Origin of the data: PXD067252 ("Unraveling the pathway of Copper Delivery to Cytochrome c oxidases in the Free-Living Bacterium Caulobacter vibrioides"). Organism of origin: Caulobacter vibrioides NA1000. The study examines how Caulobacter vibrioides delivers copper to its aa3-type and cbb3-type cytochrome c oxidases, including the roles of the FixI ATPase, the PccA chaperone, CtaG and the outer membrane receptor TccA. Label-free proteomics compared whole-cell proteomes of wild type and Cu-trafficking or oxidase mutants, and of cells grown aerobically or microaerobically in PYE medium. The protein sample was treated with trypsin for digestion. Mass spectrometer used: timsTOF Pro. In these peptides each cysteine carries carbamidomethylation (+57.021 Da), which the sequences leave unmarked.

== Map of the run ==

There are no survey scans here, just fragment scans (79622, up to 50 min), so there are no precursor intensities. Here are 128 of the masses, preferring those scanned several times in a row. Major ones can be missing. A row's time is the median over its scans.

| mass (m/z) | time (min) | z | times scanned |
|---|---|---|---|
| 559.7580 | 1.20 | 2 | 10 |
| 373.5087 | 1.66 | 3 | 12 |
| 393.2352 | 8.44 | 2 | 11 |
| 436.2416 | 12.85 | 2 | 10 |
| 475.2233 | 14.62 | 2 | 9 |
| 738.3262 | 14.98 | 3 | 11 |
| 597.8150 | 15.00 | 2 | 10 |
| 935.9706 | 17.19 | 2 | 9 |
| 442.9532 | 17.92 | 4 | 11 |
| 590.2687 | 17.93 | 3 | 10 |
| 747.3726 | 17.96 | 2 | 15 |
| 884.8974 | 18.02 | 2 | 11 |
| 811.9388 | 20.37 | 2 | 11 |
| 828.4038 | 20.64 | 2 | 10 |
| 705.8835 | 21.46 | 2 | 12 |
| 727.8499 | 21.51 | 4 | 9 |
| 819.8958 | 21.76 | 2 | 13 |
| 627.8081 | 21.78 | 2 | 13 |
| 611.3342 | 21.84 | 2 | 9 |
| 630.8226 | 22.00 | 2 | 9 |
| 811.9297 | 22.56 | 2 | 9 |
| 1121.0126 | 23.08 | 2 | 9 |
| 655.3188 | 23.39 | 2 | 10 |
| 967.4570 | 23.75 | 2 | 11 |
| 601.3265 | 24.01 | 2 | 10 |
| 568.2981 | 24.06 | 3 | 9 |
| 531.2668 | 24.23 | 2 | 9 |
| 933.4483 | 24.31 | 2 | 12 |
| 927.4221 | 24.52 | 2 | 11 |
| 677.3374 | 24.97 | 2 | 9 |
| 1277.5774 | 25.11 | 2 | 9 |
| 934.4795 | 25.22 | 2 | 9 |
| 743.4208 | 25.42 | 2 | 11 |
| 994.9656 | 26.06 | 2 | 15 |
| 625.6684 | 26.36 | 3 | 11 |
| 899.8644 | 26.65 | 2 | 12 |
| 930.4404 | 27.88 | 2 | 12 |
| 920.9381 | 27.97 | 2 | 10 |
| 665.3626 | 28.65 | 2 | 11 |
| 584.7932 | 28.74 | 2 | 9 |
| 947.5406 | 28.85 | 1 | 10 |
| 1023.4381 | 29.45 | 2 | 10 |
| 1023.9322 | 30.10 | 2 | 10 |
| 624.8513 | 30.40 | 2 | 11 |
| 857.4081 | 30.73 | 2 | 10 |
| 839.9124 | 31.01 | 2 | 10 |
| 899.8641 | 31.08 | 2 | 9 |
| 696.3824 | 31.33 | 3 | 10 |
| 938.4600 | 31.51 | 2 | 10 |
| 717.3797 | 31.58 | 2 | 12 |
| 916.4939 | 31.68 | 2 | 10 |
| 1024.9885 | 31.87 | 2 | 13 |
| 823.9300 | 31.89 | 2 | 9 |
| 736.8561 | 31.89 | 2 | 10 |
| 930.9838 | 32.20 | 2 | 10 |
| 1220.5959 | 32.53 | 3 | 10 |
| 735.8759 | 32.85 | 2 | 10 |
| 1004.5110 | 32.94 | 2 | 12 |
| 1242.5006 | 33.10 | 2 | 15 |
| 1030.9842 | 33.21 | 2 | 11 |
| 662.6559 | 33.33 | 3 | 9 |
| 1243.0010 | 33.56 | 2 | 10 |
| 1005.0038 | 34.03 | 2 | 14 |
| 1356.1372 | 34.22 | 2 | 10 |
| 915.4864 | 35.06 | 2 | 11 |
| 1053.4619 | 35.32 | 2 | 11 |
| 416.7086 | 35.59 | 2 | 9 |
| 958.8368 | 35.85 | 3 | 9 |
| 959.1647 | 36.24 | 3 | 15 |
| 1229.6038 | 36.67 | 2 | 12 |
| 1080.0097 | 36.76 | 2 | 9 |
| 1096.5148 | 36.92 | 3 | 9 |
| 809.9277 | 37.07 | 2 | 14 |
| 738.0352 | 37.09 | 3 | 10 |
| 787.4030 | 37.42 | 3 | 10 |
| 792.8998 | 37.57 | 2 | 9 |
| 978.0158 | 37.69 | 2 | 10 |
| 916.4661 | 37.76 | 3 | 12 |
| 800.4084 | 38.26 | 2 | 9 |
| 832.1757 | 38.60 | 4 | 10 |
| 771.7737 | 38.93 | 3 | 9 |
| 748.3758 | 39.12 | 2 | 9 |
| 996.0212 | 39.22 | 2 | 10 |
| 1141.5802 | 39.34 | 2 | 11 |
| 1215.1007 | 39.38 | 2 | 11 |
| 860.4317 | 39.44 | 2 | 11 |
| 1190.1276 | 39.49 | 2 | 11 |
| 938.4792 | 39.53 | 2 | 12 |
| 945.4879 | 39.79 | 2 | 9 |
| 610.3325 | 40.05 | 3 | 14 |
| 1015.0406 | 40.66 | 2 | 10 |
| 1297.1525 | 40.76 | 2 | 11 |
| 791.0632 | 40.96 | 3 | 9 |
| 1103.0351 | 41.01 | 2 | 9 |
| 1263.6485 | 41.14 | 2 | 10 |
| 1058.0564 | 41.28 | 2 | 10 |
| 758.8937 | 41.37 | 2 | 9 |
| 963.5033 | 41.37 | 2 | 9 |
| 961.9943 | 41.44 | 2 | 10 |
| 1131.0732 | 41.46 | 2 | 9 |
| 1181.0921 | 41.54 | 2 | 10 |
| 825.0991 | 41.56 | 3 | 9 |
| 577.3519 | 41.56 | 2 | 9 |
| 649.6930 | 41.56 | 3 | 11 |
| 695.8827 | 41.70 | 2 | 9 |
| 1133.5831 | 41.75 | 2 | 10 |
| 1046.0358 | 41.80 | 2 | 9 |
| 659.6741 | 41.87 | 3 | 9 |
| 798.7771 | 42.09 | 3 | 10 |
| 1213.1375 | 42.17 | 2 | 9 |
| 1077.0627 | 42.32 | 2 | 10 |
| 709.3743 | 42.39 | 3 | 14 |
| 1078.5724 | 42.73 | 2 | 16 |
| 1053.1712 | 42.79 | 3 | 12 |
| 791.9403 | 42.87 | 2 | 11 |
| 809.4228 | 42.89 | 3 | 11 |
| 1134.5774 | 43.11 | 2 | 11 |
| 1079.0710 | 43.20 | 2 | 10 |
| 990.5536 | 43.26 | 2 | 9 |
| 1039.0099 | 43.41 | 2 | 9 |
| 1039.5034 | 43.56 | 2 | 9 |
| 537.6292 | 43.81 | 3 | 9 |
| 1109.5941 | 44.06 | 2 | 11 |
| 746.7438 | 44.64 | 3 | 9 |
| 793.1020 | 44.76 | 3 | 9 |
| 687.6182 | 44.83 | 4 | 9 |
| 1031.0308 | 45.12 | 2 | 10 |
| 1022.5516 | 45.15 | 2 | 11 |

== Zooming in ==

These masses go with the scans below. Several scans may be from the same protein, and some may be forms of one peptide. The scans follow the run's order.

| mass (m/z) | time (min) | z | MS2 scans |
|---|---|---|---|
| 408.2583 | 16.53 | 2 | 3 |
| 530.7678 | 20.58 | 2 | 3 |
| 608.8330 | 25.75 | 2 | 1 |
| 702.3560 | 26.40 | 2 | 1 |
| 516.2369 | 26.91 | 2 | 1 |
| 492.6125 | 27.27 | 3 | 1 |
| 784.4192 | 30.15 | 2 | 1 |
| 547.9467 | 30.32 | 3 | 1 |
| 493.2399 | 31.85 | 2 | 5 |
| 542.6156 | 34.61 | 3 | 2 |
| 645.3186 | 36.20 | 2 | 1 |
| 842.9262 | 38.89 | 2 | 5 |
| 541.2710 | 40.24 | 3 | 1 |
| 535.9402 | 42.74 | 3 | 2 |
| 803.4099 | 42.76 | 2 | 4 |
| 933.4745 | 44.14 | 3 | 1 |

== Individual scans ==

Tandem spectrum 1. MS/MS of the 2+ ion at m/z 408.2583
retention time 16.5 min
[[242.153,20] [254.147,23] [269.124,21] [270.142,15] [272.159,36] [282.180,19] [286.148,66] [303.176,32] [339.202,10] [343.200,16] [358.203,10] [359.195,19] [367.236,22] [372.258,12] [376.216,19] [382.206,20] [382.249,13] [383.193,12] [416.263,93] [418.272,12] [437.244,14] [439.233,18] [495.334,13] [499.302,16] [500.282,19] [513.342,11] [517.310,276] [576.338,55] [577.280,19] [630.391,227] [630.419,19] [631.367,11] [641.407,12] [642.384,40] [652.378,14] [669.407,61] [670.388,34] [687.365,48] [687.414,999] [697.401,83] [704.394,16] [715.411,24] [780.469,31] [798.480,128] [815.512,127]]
Likeliest peptide: KGLTIQR [99%]
Annotation: 687.41 y6 | 517.31 y4 | 630.39 y5 | 815.51 prec | 416.26 y3 | 286.15 y2-NH3 | 669.41 y6-H2O | 272.16 int GLT | 670.39 y6-NH3 | 303.18 y2 | 242.15 int IQ | 282.18 b3-NH3 | 500.28 y4-NH3 | 343.20 int TIQ | 499.30 y4-H2O | 495.33 b5-H2O | 382.25 b4-H2O | 641.41 b6 | 513.34 b5

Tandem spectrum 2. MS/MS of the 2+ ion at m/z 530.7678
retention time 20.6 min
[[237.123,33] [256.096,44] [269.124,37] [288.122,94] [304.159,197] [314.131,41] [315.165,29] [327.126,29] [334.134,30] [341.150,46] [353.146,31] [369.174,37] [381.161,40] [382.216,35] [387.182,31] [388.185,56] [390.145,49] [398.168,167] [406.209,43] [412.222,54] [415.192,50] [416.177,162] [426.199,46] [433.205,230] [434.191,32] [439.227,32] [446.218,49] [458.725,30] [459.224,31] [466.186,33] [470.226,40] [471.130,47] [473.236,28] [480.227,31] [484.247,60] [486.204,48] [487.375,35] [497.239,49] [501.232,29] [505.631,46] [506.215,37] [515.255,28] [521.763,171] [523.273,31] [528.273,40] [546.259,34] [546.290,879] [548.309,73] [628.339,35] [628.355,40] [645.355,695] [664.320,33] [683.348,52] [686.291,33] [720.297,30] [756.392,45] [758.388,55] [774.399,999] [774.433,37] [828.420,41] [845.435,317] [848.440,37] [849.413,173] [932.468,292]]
Likeliest peptide: GASAEVIEER [99%]
Annotation: 774.40 y6 | 546.29 y4 | 645.36 y5 | 845.44 y7 | 932.47 y8 | 433.21 y3 | 304.16 y2 | 521.76 prec-H2O++ | 398.17 b5-H2O | 416.18 b5 | 388.19 a5 | 415.19 y3-H2O | 497.24 b6-H2O | 756.39 y6-H2O | 828.42 y7-NH3 | 528.27 y4-H2O | 269.12 b4-H2O | 628.34 b7 | 515.26 b6

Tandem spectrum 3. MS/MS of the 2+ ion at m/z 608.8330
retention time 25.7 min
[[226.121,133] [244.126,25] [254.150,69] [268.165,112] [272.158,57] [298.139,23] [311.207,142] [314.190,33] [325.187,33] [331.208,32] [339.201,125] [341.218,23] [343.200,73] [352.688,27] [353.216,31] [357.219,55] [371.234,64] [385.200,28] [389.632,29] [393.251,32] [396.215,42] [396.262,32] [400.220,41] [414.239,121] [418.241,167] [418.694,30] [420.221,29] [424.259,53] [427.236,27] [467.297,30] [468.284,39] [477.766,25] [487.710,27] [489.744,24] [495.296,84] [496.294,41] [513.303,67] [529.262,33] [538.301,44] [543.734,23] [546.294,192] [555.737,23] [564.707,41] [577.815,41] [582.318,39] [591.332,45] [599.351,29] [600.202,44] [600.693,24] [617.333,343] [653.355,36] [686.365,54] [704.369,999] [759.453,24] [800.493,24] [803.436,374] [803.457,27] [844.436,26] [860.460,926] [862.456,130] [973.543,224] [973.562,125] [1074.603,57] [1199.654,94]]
Likeliest peptide: AATLGVSAQSVGR [99%]
Annotation: 704.37 y7 | 860.46 y9 | 803.44 y8 | 617.33 y6 | 973.54 y10 | 546.29 y5 | 418.24 y4 | 226.12 b3-H2O | 339.20 b4-H2O | 414.24 b5 | 495.30 b6-H2O | 343.20 int ATLG | 254.15 int TLG-H2O | 513.30 b6 | 272.16 int TLG | 1074.60 y11 | 357.22 b4 | 686.37 y7-H2O | 582.32 b7-H2O | 653.36 b8-H2O | 331.21 y3 | 352.69 y7++ | 244.13 b3

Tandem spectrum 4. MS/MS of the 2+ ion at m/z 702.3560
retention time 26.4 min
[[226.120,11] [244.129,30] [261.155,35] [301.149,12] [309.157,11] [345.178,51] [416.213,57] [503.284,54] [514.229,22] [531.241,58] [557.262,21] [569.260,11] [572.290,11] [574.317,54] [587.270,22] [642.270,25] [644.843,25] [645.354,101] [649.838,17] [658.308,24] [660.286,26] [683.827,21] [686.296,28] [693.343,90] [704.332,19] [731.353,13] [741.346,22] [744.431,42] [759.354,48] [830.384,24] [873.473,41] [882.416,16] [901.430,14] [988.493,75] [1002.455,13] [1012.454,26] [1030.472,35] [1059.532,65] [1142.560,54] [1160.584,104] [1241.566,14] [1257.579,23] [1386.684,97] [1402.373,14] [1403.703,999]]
Likeliest peptide: DKTADEVAAELNK [99%]
Annotation: 1403.70 prec | 1160.58 y11 | 645.35 y6 | 693.34 prec-H2O++ | 988.49 y9 | 1059.53 y10 | 531.24 b5 | 416.21 b4 | 1142.56 y11-H2O | 503.28 y4 | 574.32 y5 | 345.18 b3 | 759.35 b7 | 744.43 y7 | 873.47 y8 | 1030.47 b10 | 261.16 y2 | 244.13 b2 | 1012.45 b10-H2O | 660.29 b6 | 644.84 y12++ | 642.27 b6-H2O | 830.38 b8 | 1257.58 b12 | 741.35 b7-H2O | 901.43 b9 | 572.29 b11++ | 226.12 b2-H2O

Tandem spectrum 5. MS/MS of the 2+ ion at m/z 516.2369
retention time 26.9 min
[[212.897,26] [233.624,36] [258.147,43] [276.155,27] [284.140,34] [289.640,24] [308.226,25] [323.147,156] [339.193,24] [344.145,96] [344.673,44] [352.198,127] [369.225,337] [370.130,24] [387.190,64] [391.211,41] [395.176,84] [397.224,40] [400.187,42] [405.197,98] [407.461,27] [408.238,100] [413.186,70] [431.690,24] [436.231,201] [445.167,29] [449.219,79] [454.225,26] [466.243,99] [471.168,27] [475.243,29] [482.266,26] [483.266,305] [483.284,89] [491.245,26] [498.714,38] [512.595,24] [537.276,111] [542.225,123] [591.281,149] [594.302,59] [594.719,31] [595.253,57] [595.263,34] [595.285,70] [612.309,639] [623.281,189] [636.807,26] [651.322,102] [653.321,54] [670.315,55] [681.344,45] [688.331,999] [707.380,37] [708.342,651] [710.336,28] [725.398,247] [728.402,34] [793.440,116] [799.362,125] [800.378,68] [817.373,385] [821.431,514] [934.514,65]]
Likeliest peptide: DVEPWEEK [99%]
Annotation: 688.33 y5 | 817.37 y6 | 591.28 y4 | 799.36 y6-H2O | 542.23 int EPWE | 405.20 y3 | 344.15 b3 | 387.19 y3-H2O | 670.32 y5-H2O | 344.67 y5++ | 258.15 y2-H2O | 400.19 y6-H2O++ | 276.16 y2
Looks chimeric with: GGAHITGGGLIENPPR/3 at m/z 515.94, with 323.15 b4 | 369.23 y3 | 436.23 b5 | 483.27 y4 | 537.28 b6 | 594.30 b7 | 612.31 y5 | 651.32 b8 | 708.34 b9 | 725.40 y6 | 821.43 b10 | 934.51 b11

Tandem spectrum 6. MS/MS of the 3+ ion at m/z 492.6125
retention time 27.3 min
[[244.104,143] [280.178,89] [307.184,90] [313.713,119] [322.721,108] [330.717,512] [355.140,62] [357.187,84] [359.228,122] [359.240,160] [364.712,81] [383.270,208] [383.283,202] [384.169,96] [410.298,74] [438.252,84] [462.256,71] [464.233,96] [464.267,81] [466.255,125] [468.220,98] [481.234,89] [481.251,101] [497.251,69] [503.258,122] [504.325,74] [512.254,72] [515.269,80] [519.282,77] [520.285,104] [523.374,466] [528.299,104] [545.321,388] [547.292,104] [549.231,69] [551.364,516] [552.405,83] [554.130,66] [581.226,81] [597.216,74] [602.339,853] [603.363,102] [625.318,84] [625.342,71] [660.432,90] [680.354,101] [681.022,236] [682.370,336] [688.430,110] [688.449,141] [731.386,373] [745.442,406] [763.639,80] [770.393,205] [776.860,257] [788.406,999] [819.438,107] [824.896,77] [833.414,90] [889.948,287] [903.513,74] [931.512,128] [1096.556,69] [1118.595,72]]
Likeliest peptide: LLRPAHGEGWLAR [99%]
Annotation: 788.41 y7 | 602.34 y5 | 551.36 b5 | 523.37 a5 | 745.44 b7 | 545.32 y4 | 731.39 y6 | 770.39 y7-H2O | 383.28 b3 | 359.24 y3 | 931.51 b9 | 466.26 b9++ | 688.43 b6 | 528.30 y4-NH3 | 660.43 a6 | 357.19 y6-H2O++ | 364.71 b7-NH3++ | 903.51 a9 | 462.26 int RPAH | 625.34 y11++

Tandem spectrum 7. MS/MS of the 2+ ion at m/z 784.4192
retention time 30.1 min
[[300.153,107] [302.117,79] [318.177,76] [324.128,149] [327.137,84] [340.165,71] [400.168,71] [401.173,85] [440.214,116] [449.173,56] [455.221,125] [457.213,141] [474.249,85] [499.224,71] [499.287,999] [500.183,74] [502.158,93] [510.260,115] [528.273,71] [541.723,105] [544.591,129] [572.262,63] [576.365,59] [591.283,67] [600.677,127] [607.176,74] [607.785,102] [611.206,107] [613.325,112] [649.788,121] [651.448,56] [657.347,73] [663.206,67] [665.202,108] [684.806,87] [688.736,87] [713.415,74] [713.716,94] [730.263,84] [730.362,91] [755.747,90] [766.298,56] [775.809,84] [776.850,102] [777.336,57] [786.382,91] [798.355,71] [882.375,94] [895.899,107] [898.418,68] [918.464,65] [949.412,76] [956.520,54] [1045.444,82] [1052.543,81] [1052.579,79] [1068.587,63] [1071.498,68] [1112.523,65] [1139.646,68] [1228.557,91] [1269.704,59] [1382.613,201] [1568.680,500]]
Likeliest peptide: AEVEAINQTLPPGTK [90%]
Annotation: 499.29 y5 | 613.33 b6 | 300.15 b3 | 1052.54 b10-NH3 | 713.42 y7 | 1139.65 y11 | 1068.59 y10

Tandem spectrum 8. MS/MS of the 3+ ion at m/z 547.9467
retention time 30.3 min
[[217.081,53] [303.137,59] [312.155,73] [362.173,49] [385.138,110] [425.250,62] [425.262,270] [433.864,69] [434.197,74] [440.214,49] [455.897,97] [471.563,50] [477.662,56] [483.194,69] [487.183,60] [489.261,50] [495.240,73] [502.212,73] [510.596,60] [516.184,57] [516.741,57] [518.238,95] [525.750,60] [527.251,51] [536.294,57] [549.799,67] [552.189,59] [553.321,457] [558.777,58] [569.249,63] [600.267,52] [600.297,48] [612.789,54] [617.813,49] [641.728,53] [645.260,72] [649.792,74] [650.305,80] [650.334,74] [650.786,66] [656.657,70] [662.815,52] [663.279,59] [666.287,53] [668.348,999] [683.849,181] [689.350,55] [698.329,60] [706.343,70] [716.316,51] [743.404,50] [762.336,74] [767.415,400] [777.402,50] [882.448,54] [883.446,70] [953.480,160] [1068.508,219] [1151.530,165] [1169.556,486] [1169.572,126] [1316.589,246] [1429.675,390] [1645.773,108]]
Likeliest peptide: IVLM(ox)TDADVDGAHIR [99%]
Annotation: 668.35 y6 | 1169.56 y11 | 553.32 y5 | 767.42 y7 | 1429.68 y13 | 425.26 y3 | 1316.59 y12 | 1068.51 y10 | 953.48 y9 | 649.79 y12-H2O++ | 650.33 y6-H2O | 706.34 y13-H2O++ | 525.75 y10-H2O++ | 536.29 y5-NH3 | 689.35 b6 | 882.45 y8 | 217.08 int TD | 362.17 int LM(ox)T

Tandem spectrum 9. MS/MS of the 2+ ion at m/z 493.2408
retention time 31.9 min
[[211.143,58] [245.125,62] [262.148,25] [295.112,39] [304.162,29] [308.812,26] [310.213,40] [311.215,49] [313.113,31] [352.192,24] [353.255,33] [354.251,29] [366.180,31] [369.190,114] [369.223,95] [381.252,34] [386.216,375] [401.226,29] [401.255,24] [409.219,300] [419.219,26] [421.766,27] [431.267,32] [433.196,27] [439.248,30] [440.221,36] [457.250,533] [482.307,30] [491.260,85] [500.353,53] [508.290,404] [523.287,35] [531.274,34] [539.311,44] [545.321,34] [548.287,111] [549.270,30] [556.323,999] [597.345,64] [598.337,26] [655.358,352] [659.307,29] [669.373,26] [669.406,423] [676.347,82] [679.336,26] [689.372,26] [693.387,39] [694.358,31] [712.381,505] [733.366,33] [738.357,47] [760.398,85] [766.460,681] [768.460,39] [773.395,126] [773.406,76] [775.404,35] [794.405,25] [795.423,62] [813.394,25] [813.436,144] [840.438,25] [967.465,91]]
Likeliest peptide: GDTGFVFSR [99%]
Annotation: 712.38 y6 | 508.29 y4 | 655.36 y5 | 409.22 y3 | 813.44 y7 | 491.26 y4-NH3 | 795.42 y7-H2O | 245.13 y2-NH3 | 313.11 b4-H2O | 694.36 y6-H2O | 262.15 y2
Looks chimeric with: FAPLVAPGGR/2 at m/z 492.78, with 386.22 y4 | 457.25 y5 | 556.32 y6 | 669.41 y7 | 766.46 y8

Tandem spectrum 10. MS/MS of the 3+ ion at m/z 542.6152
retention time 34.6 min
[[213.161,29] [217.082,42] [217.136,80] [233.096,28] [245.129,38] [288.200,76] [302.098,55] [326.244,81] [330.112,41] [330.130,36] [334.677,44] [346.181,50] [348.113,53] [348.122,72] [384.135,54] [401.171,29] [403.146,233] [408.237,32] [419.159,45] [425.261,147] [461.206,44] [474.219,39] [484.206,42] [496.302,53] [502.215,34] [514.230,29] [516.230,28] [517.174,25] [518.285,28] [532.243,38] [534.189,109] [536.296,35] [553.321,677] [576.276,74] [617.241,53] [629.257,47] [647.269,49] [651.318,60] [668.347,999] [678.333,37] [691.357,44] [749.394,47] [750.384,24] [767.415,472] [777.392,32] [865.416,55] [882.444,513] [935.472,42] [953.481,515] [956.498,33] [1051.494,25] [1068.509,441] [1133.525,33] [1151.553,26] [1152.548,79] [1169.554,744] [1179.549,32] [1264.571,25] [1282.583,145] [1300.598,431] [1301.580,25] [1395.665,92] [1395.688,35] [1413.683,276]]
Against scan 8, this peptide measures about 15.99 Da lighter. Shared peaks include that scan's y3, y5, y6, y7, y8, y9, y10 and y11. Shifted by that mass: scan 8's y12 to 1300.60, y13 to 1413.68.
Likeliest peptide: IVLMTDADVDGAHIR [99%]
Annotation: 668.35 y6 | 1169.55 y11 | 553.32 y5 | 953.48 y9 | 882.44 y8 | 767.42 y7 | 1068.51 y10 | 1300.60 y12 | 1413.68 y13 | 403.15 int TDAD | 425.26 y3 | 1282.58 y12-H2O | 1395.67 y13-H2O | 326.24 b3 | 288.20 y2 | 576.28 y11-H2O++ | 348.12 int MTD | 651.32 y6-NH3 | 865.42 y8-NH3 | 302.10 int DAD | 496.30 y4 | 346.18 int LMT | 419.16 int MTDA | 334.68 y6++ | 461.21 int LMTD | 217.08 int TD | 935.47 y9-H2O | 330.11 int MTD-H2O | 330.13 int DVD | 536.30 y5-NH3 | 408.24 y3-NH3 | 213.16 b2 | 233.10 int MT | 1151.55 y11-H2O | 750.38 y7-NH3

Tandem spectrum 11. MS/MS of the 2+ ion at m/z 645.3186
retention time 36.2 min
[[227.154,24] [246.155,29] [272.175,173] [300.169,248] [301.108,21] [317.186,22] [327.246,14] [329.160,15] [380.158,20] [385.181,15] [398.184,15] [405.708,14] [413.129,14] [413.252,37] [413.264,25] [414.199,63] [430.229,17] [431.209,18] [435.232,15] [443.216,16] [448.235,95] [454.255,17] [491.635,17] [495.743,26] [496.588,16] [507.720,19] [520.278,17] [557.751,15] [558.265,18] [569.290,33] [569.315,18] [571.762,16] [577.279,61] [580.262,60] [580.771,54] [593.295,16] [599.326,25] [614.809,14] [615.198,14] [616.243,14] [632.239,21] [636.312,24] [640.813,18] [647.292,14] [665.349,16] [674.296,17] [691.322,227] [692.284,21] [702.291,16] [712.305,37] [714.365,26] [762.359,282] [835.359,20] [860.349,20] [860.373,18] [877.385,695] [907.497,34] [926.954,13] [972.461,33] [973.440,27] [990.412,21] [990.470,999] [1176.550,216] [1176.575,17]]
Likeliest peptide: IWLDANEMAAR [99%]
Annotation: 990.47 y9 | 877.39 y8 | 762.36 y7 | 300.17 b2 | 691.32 y6 | 1176.55 y10 | 272.18 a2 | 448.24 y4 | 414.20 int LDAN | 577.28 y5 | 580.26 y10-NH3++ | 413.25 b3 | 972.46 y9-H2O | 246.16 y2 | 973.44 b8 | 495.74 y9++ | 599.33 b5 | 636.31 prec-H2O++ | 860.35 y8-NH3 | 431.21 y4-NH3 | 674.30 y6-NH3

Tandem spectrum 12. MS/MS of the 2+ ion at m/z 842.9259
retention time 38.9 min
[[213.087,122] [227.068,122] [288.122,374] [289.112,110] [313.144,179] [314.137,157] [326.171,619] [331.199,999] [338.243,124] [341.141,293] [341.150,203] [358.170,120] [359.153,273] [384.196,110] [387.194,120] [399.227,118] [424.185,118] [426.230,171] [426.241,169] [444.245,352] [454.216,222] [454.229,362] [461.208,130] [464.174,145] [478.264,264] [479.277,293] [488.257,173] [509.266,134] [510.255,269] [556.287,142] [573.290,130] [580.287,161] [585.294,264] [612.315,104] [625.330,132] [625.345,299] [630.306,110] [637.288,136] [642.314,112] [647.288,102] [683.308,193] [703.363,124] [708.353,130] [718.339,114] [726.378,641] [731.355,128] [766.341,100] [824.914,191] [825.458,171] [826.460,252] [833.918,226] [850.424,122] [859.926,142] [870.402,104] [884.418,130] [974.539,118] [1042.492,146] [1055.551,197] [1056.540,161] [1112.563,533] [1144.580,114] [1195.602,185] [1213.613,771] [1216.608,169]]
Likeliest peptide: AGETLTGTEVTFFPSK [99%]
Annotation: 331.20 y3 | 1213.61 y11 | 726.38 y6 | 1112.56 y10 | 454.23 b5-H2O | 359.15 b4 | 478.26 y4 | 833.92 prec-H2O++ | 341.15 b4-H2O | 1055.55 y9 | 1195.60 y11-H2O | 825.46 y7 | 1042.49 b11-H2O | 625.33 y5 | 573.29 b6 | 731.36 b8 | 703.36 a8 | 630.31 b7

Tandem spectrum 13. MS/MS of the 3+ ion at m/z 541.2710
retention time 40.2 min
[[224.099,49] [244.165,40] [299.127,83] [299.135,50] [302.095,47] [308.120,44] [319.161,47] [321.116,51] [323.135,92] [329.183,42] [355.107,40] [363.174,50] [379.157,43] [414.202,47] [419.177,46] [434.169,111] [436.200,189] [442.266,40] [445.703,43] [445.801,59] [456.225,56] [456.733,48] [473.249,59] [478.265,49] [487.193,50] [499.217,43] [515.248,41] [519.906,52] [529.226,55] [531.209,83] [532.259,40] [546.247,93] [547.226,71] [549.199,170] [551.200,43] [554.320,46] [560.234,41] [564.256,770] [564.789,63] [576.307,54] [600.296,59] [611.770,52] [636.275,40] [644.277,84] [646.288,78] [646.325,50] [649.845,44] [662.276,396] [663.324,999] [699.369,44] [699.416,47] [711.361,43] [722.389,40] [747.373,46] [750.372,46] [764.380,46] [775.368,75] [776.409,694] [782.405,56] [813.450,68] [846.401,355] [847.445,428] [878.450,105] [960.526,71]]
Likeliest peptide: M(ox)TGQDLLALVQTCR [99%]
Annotation: 663.32 y5 | 564.26 y4 | 776.41 y6 | 847.45 y7 | 662.28 b6 | 846.40 b8 | 436.20 y3 | 549.20 b5 | 434.17 b4 | 546.25 y4-H2O | 644.28 b6-H2O | 646.29 y5-NH3 | 775.37 b7 | 547.23 y4-NH3 | 960.53 y8 | 782.41 b8-CH4SO | 414.20 int GQDL | 419.18 y3-NH3 | 747.37 a7 | 649.85 y11-H2O++ | 329.18 int VQT | 442.27 int LVQT

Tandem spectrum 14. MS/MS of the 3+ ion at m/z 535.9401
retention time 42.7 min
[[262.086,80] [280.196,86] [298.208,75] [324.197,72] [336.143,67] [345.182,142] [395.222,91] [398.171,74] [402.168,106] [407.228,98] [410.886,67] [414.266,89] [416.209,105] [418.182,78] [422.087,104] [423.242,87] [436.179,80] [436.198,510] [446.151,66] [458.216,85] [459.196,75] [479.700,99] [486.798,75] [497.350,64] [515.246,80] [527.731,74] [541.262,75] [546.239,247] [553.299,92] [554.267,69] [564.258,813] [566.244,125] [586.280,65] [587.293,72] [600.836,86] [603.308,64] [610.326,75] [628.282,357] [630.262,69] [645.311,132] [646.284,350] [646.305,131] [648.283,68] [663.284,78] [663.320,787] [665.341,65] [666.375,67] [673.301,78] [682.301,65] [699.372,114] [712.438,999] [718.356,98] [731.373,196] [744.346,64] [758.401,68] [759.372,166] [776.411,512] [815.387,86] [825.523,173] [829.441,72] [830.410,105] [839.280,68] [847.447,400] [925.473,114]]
Against scan 13, this peptide measures about 15.99 Da lighter. The peaks in common include that scan's y3, y4, y5, y6 and y7. Shifted by that mass: scan 13's b4 to 418.18, b6 to 646.28, b7 to 759.37, b8 to 830.41.
Likeliest peptide: MTGQDLLALVQTCR [99%]
Annotation: 564.26 y4 | 663.32 y5 | 776.41 y6 | 436.20 y3 | 847.45 y7 | 628.28 b6-H2O | 646.28 b6 | 731.37 a7 | 759.37 b7 | 645.31 y5-H2O | 646.31 y5-NH3 | 925.47 b9-H2O | 830.41 b8 | 262.09 int TC | 418.18 b4 | 829.44 y7-H2O | 758.40 y6-H2O

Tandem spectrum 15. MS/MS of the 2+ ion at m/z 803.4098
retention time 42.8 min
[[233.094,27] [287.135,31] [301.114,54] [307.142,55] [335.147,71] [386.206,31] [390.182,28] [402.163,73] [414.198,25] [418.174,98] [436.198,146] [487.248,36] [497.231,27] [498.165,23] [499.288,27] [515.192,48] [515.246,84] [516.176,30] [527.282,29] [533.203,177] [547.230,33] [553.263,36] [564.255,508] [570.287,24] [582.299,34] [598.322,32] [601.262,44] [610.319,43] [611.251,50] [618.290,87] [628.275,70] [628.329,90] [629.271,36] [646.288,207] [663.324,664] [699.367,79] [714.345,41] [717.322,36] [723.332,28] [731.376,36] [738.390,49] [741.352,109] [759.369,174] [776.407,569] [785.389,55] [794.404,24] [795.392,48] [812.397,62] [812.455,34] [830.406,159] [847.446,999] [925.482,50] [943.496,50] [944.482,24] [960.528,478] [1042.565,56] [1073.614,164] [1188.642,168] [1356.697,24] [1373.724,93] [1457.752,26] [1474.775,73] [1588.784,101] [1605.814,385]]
The same neutral mass as scan 14, at another charge and at about the same time. Shared peaks include scan 14's b6, b7, b8, y3, y4, y5, y6 and y7.
Likeliest peptide: MTGQDLLALVQTCR [99%]
Annotation: 847.45 y7 | 663.32 y5 | 776.41 y6 | 564.26 y4 | 960.53 y8 | 1605.81 prec | 646.29 b6 | 533.20 b5 | 759.37 b7 | 1188.64 y10 | 1073.61 y9 | 830.41 b8 | 436.20 y3 | 741.35 b7-H2O | 418.17 b4 | 1373.72 y12 | 618.29 a6 | 1474.78 y13 | 402.16 int TGQD | 335.15 y2 | 628.28 b6-H2O | 812.40 b8-H2O | 1042.57 b10 | 301.11 int GQD | 925.48 b9-H2O | 943.50 b9 | 515.19 b5-H2O | 731.38 a7 | 547.23 y4-NH3 | 287.14 int TGQ | 516.18 b5-NH3 | 390.18 a4 | 233.09 b2 | 1457.75 y13-NH3 | 414.20 int GQDL | 1356.70 y12-NH3 | 794.40 prec-H2O++

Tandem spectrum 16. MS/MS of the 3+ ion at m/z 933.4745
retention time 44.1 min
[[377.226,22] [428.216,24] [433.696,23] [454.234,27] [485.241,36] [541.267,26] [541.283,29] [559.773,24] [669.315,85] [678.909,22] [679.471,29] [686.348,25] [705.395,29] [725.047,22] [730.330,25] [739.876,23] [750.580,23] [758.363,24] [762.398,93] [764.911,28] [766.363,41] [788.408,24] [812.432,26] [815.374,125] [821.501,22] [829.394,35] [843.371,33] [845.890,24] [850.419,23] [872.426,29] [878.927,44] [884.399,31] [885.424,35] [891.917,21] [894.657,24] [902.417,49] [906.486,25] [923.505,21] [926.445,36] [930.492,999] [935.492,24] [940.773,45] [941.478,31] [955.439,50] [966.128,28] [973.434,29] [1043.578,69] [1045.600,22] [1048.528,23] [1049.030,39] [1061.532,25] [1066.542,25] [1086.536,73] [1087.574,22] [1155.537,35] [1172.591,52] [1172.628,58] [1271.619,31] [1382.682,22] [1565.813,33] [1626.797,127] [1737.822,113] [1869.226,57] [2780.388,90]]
Likeliest peptide: GVTVDDVESALNAQNLELPAGSLESAAK [90%]
Annotation: 930.49 y10 | 1626.80 b16 | 815.37 b8 | 1737.82 b17-H2O | 762.40 y8 | 1086.54 b11 | 1043.58 y11 | 1172.63 y12 | 955.44 b10-H2O | 902.42 b9 | 1049.03 y21-NH3++ isotope | 485.24 int QNLE | 1271.62 b13 | 884.40 b9-H2O | 973.43 b10 | 454.23 b5-H2O | 686.35 b7 | 1048.53 y21-NH3++

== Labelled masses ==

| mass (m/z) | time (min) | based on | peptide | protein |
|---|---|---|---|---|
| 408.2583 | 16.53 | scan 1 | KGLTIQR | gyrB |
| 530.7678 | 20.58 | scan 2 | GASAEVIEER | acrB3 |
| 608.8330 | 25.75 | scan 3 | AATLGVSAQSVGR | acrB3 |
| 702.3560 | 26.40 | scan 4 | DKTADEVAAELNK | acrB3 |
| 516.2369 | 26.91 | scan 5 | DVEPWEEK | gyrB |
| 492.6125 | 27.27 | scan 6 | LLRPAHGEGWLAR | acrB3 |
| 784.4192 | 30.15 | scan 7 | AEVEAINQTLPPGTK | acrB3 |
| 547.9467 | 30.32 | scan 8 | IVLM(ox)TDADVDGAHIR | gyrB |
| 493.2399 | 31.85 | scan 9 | GDTGFVFSR | gyrB |
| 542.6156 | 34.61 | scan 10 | IVLMTDADVDGAHIR | gyrB |
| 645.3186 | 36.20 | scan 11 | IWLDANEMAAR | acrB3 |
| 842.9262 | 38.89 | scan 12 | AGETLTGTEVTFFPSK | gyrB |
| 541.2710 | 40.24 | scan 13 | M(ox)TGQDLLALVQTCR | gyrB |
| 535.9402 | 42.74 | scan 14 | MTGQDLLALVQTCR | gyrB |
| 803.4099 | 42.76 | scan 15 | MTGQDLLALVQTCR | gyrB |
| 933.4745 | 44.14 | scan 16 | GVTVDDVESALNAQNLELPAGSLESAAK | acrB3 |

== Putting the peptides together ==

- Scans 1, 5, 8, 9, 10, 12, 13, 14 and 15: 6 peptides of DNA gyrase subunit B (gyrB, B8GXQ0). These scans cover residues 174-189, 225-232, 510-524, 591-604, 660-668 and 734-740 of its 805 residues.
- Scans 2, 3, 4, 6, 7, 11 and 16: 7 peptides of Cation/multidrug efflux pump, AcrB family (acrB3, A0A0H3C7I8). These scans cover residues 52-61, 185-223, 302-316, 489-501, 627-639 and 723-735 of its 1047 residues.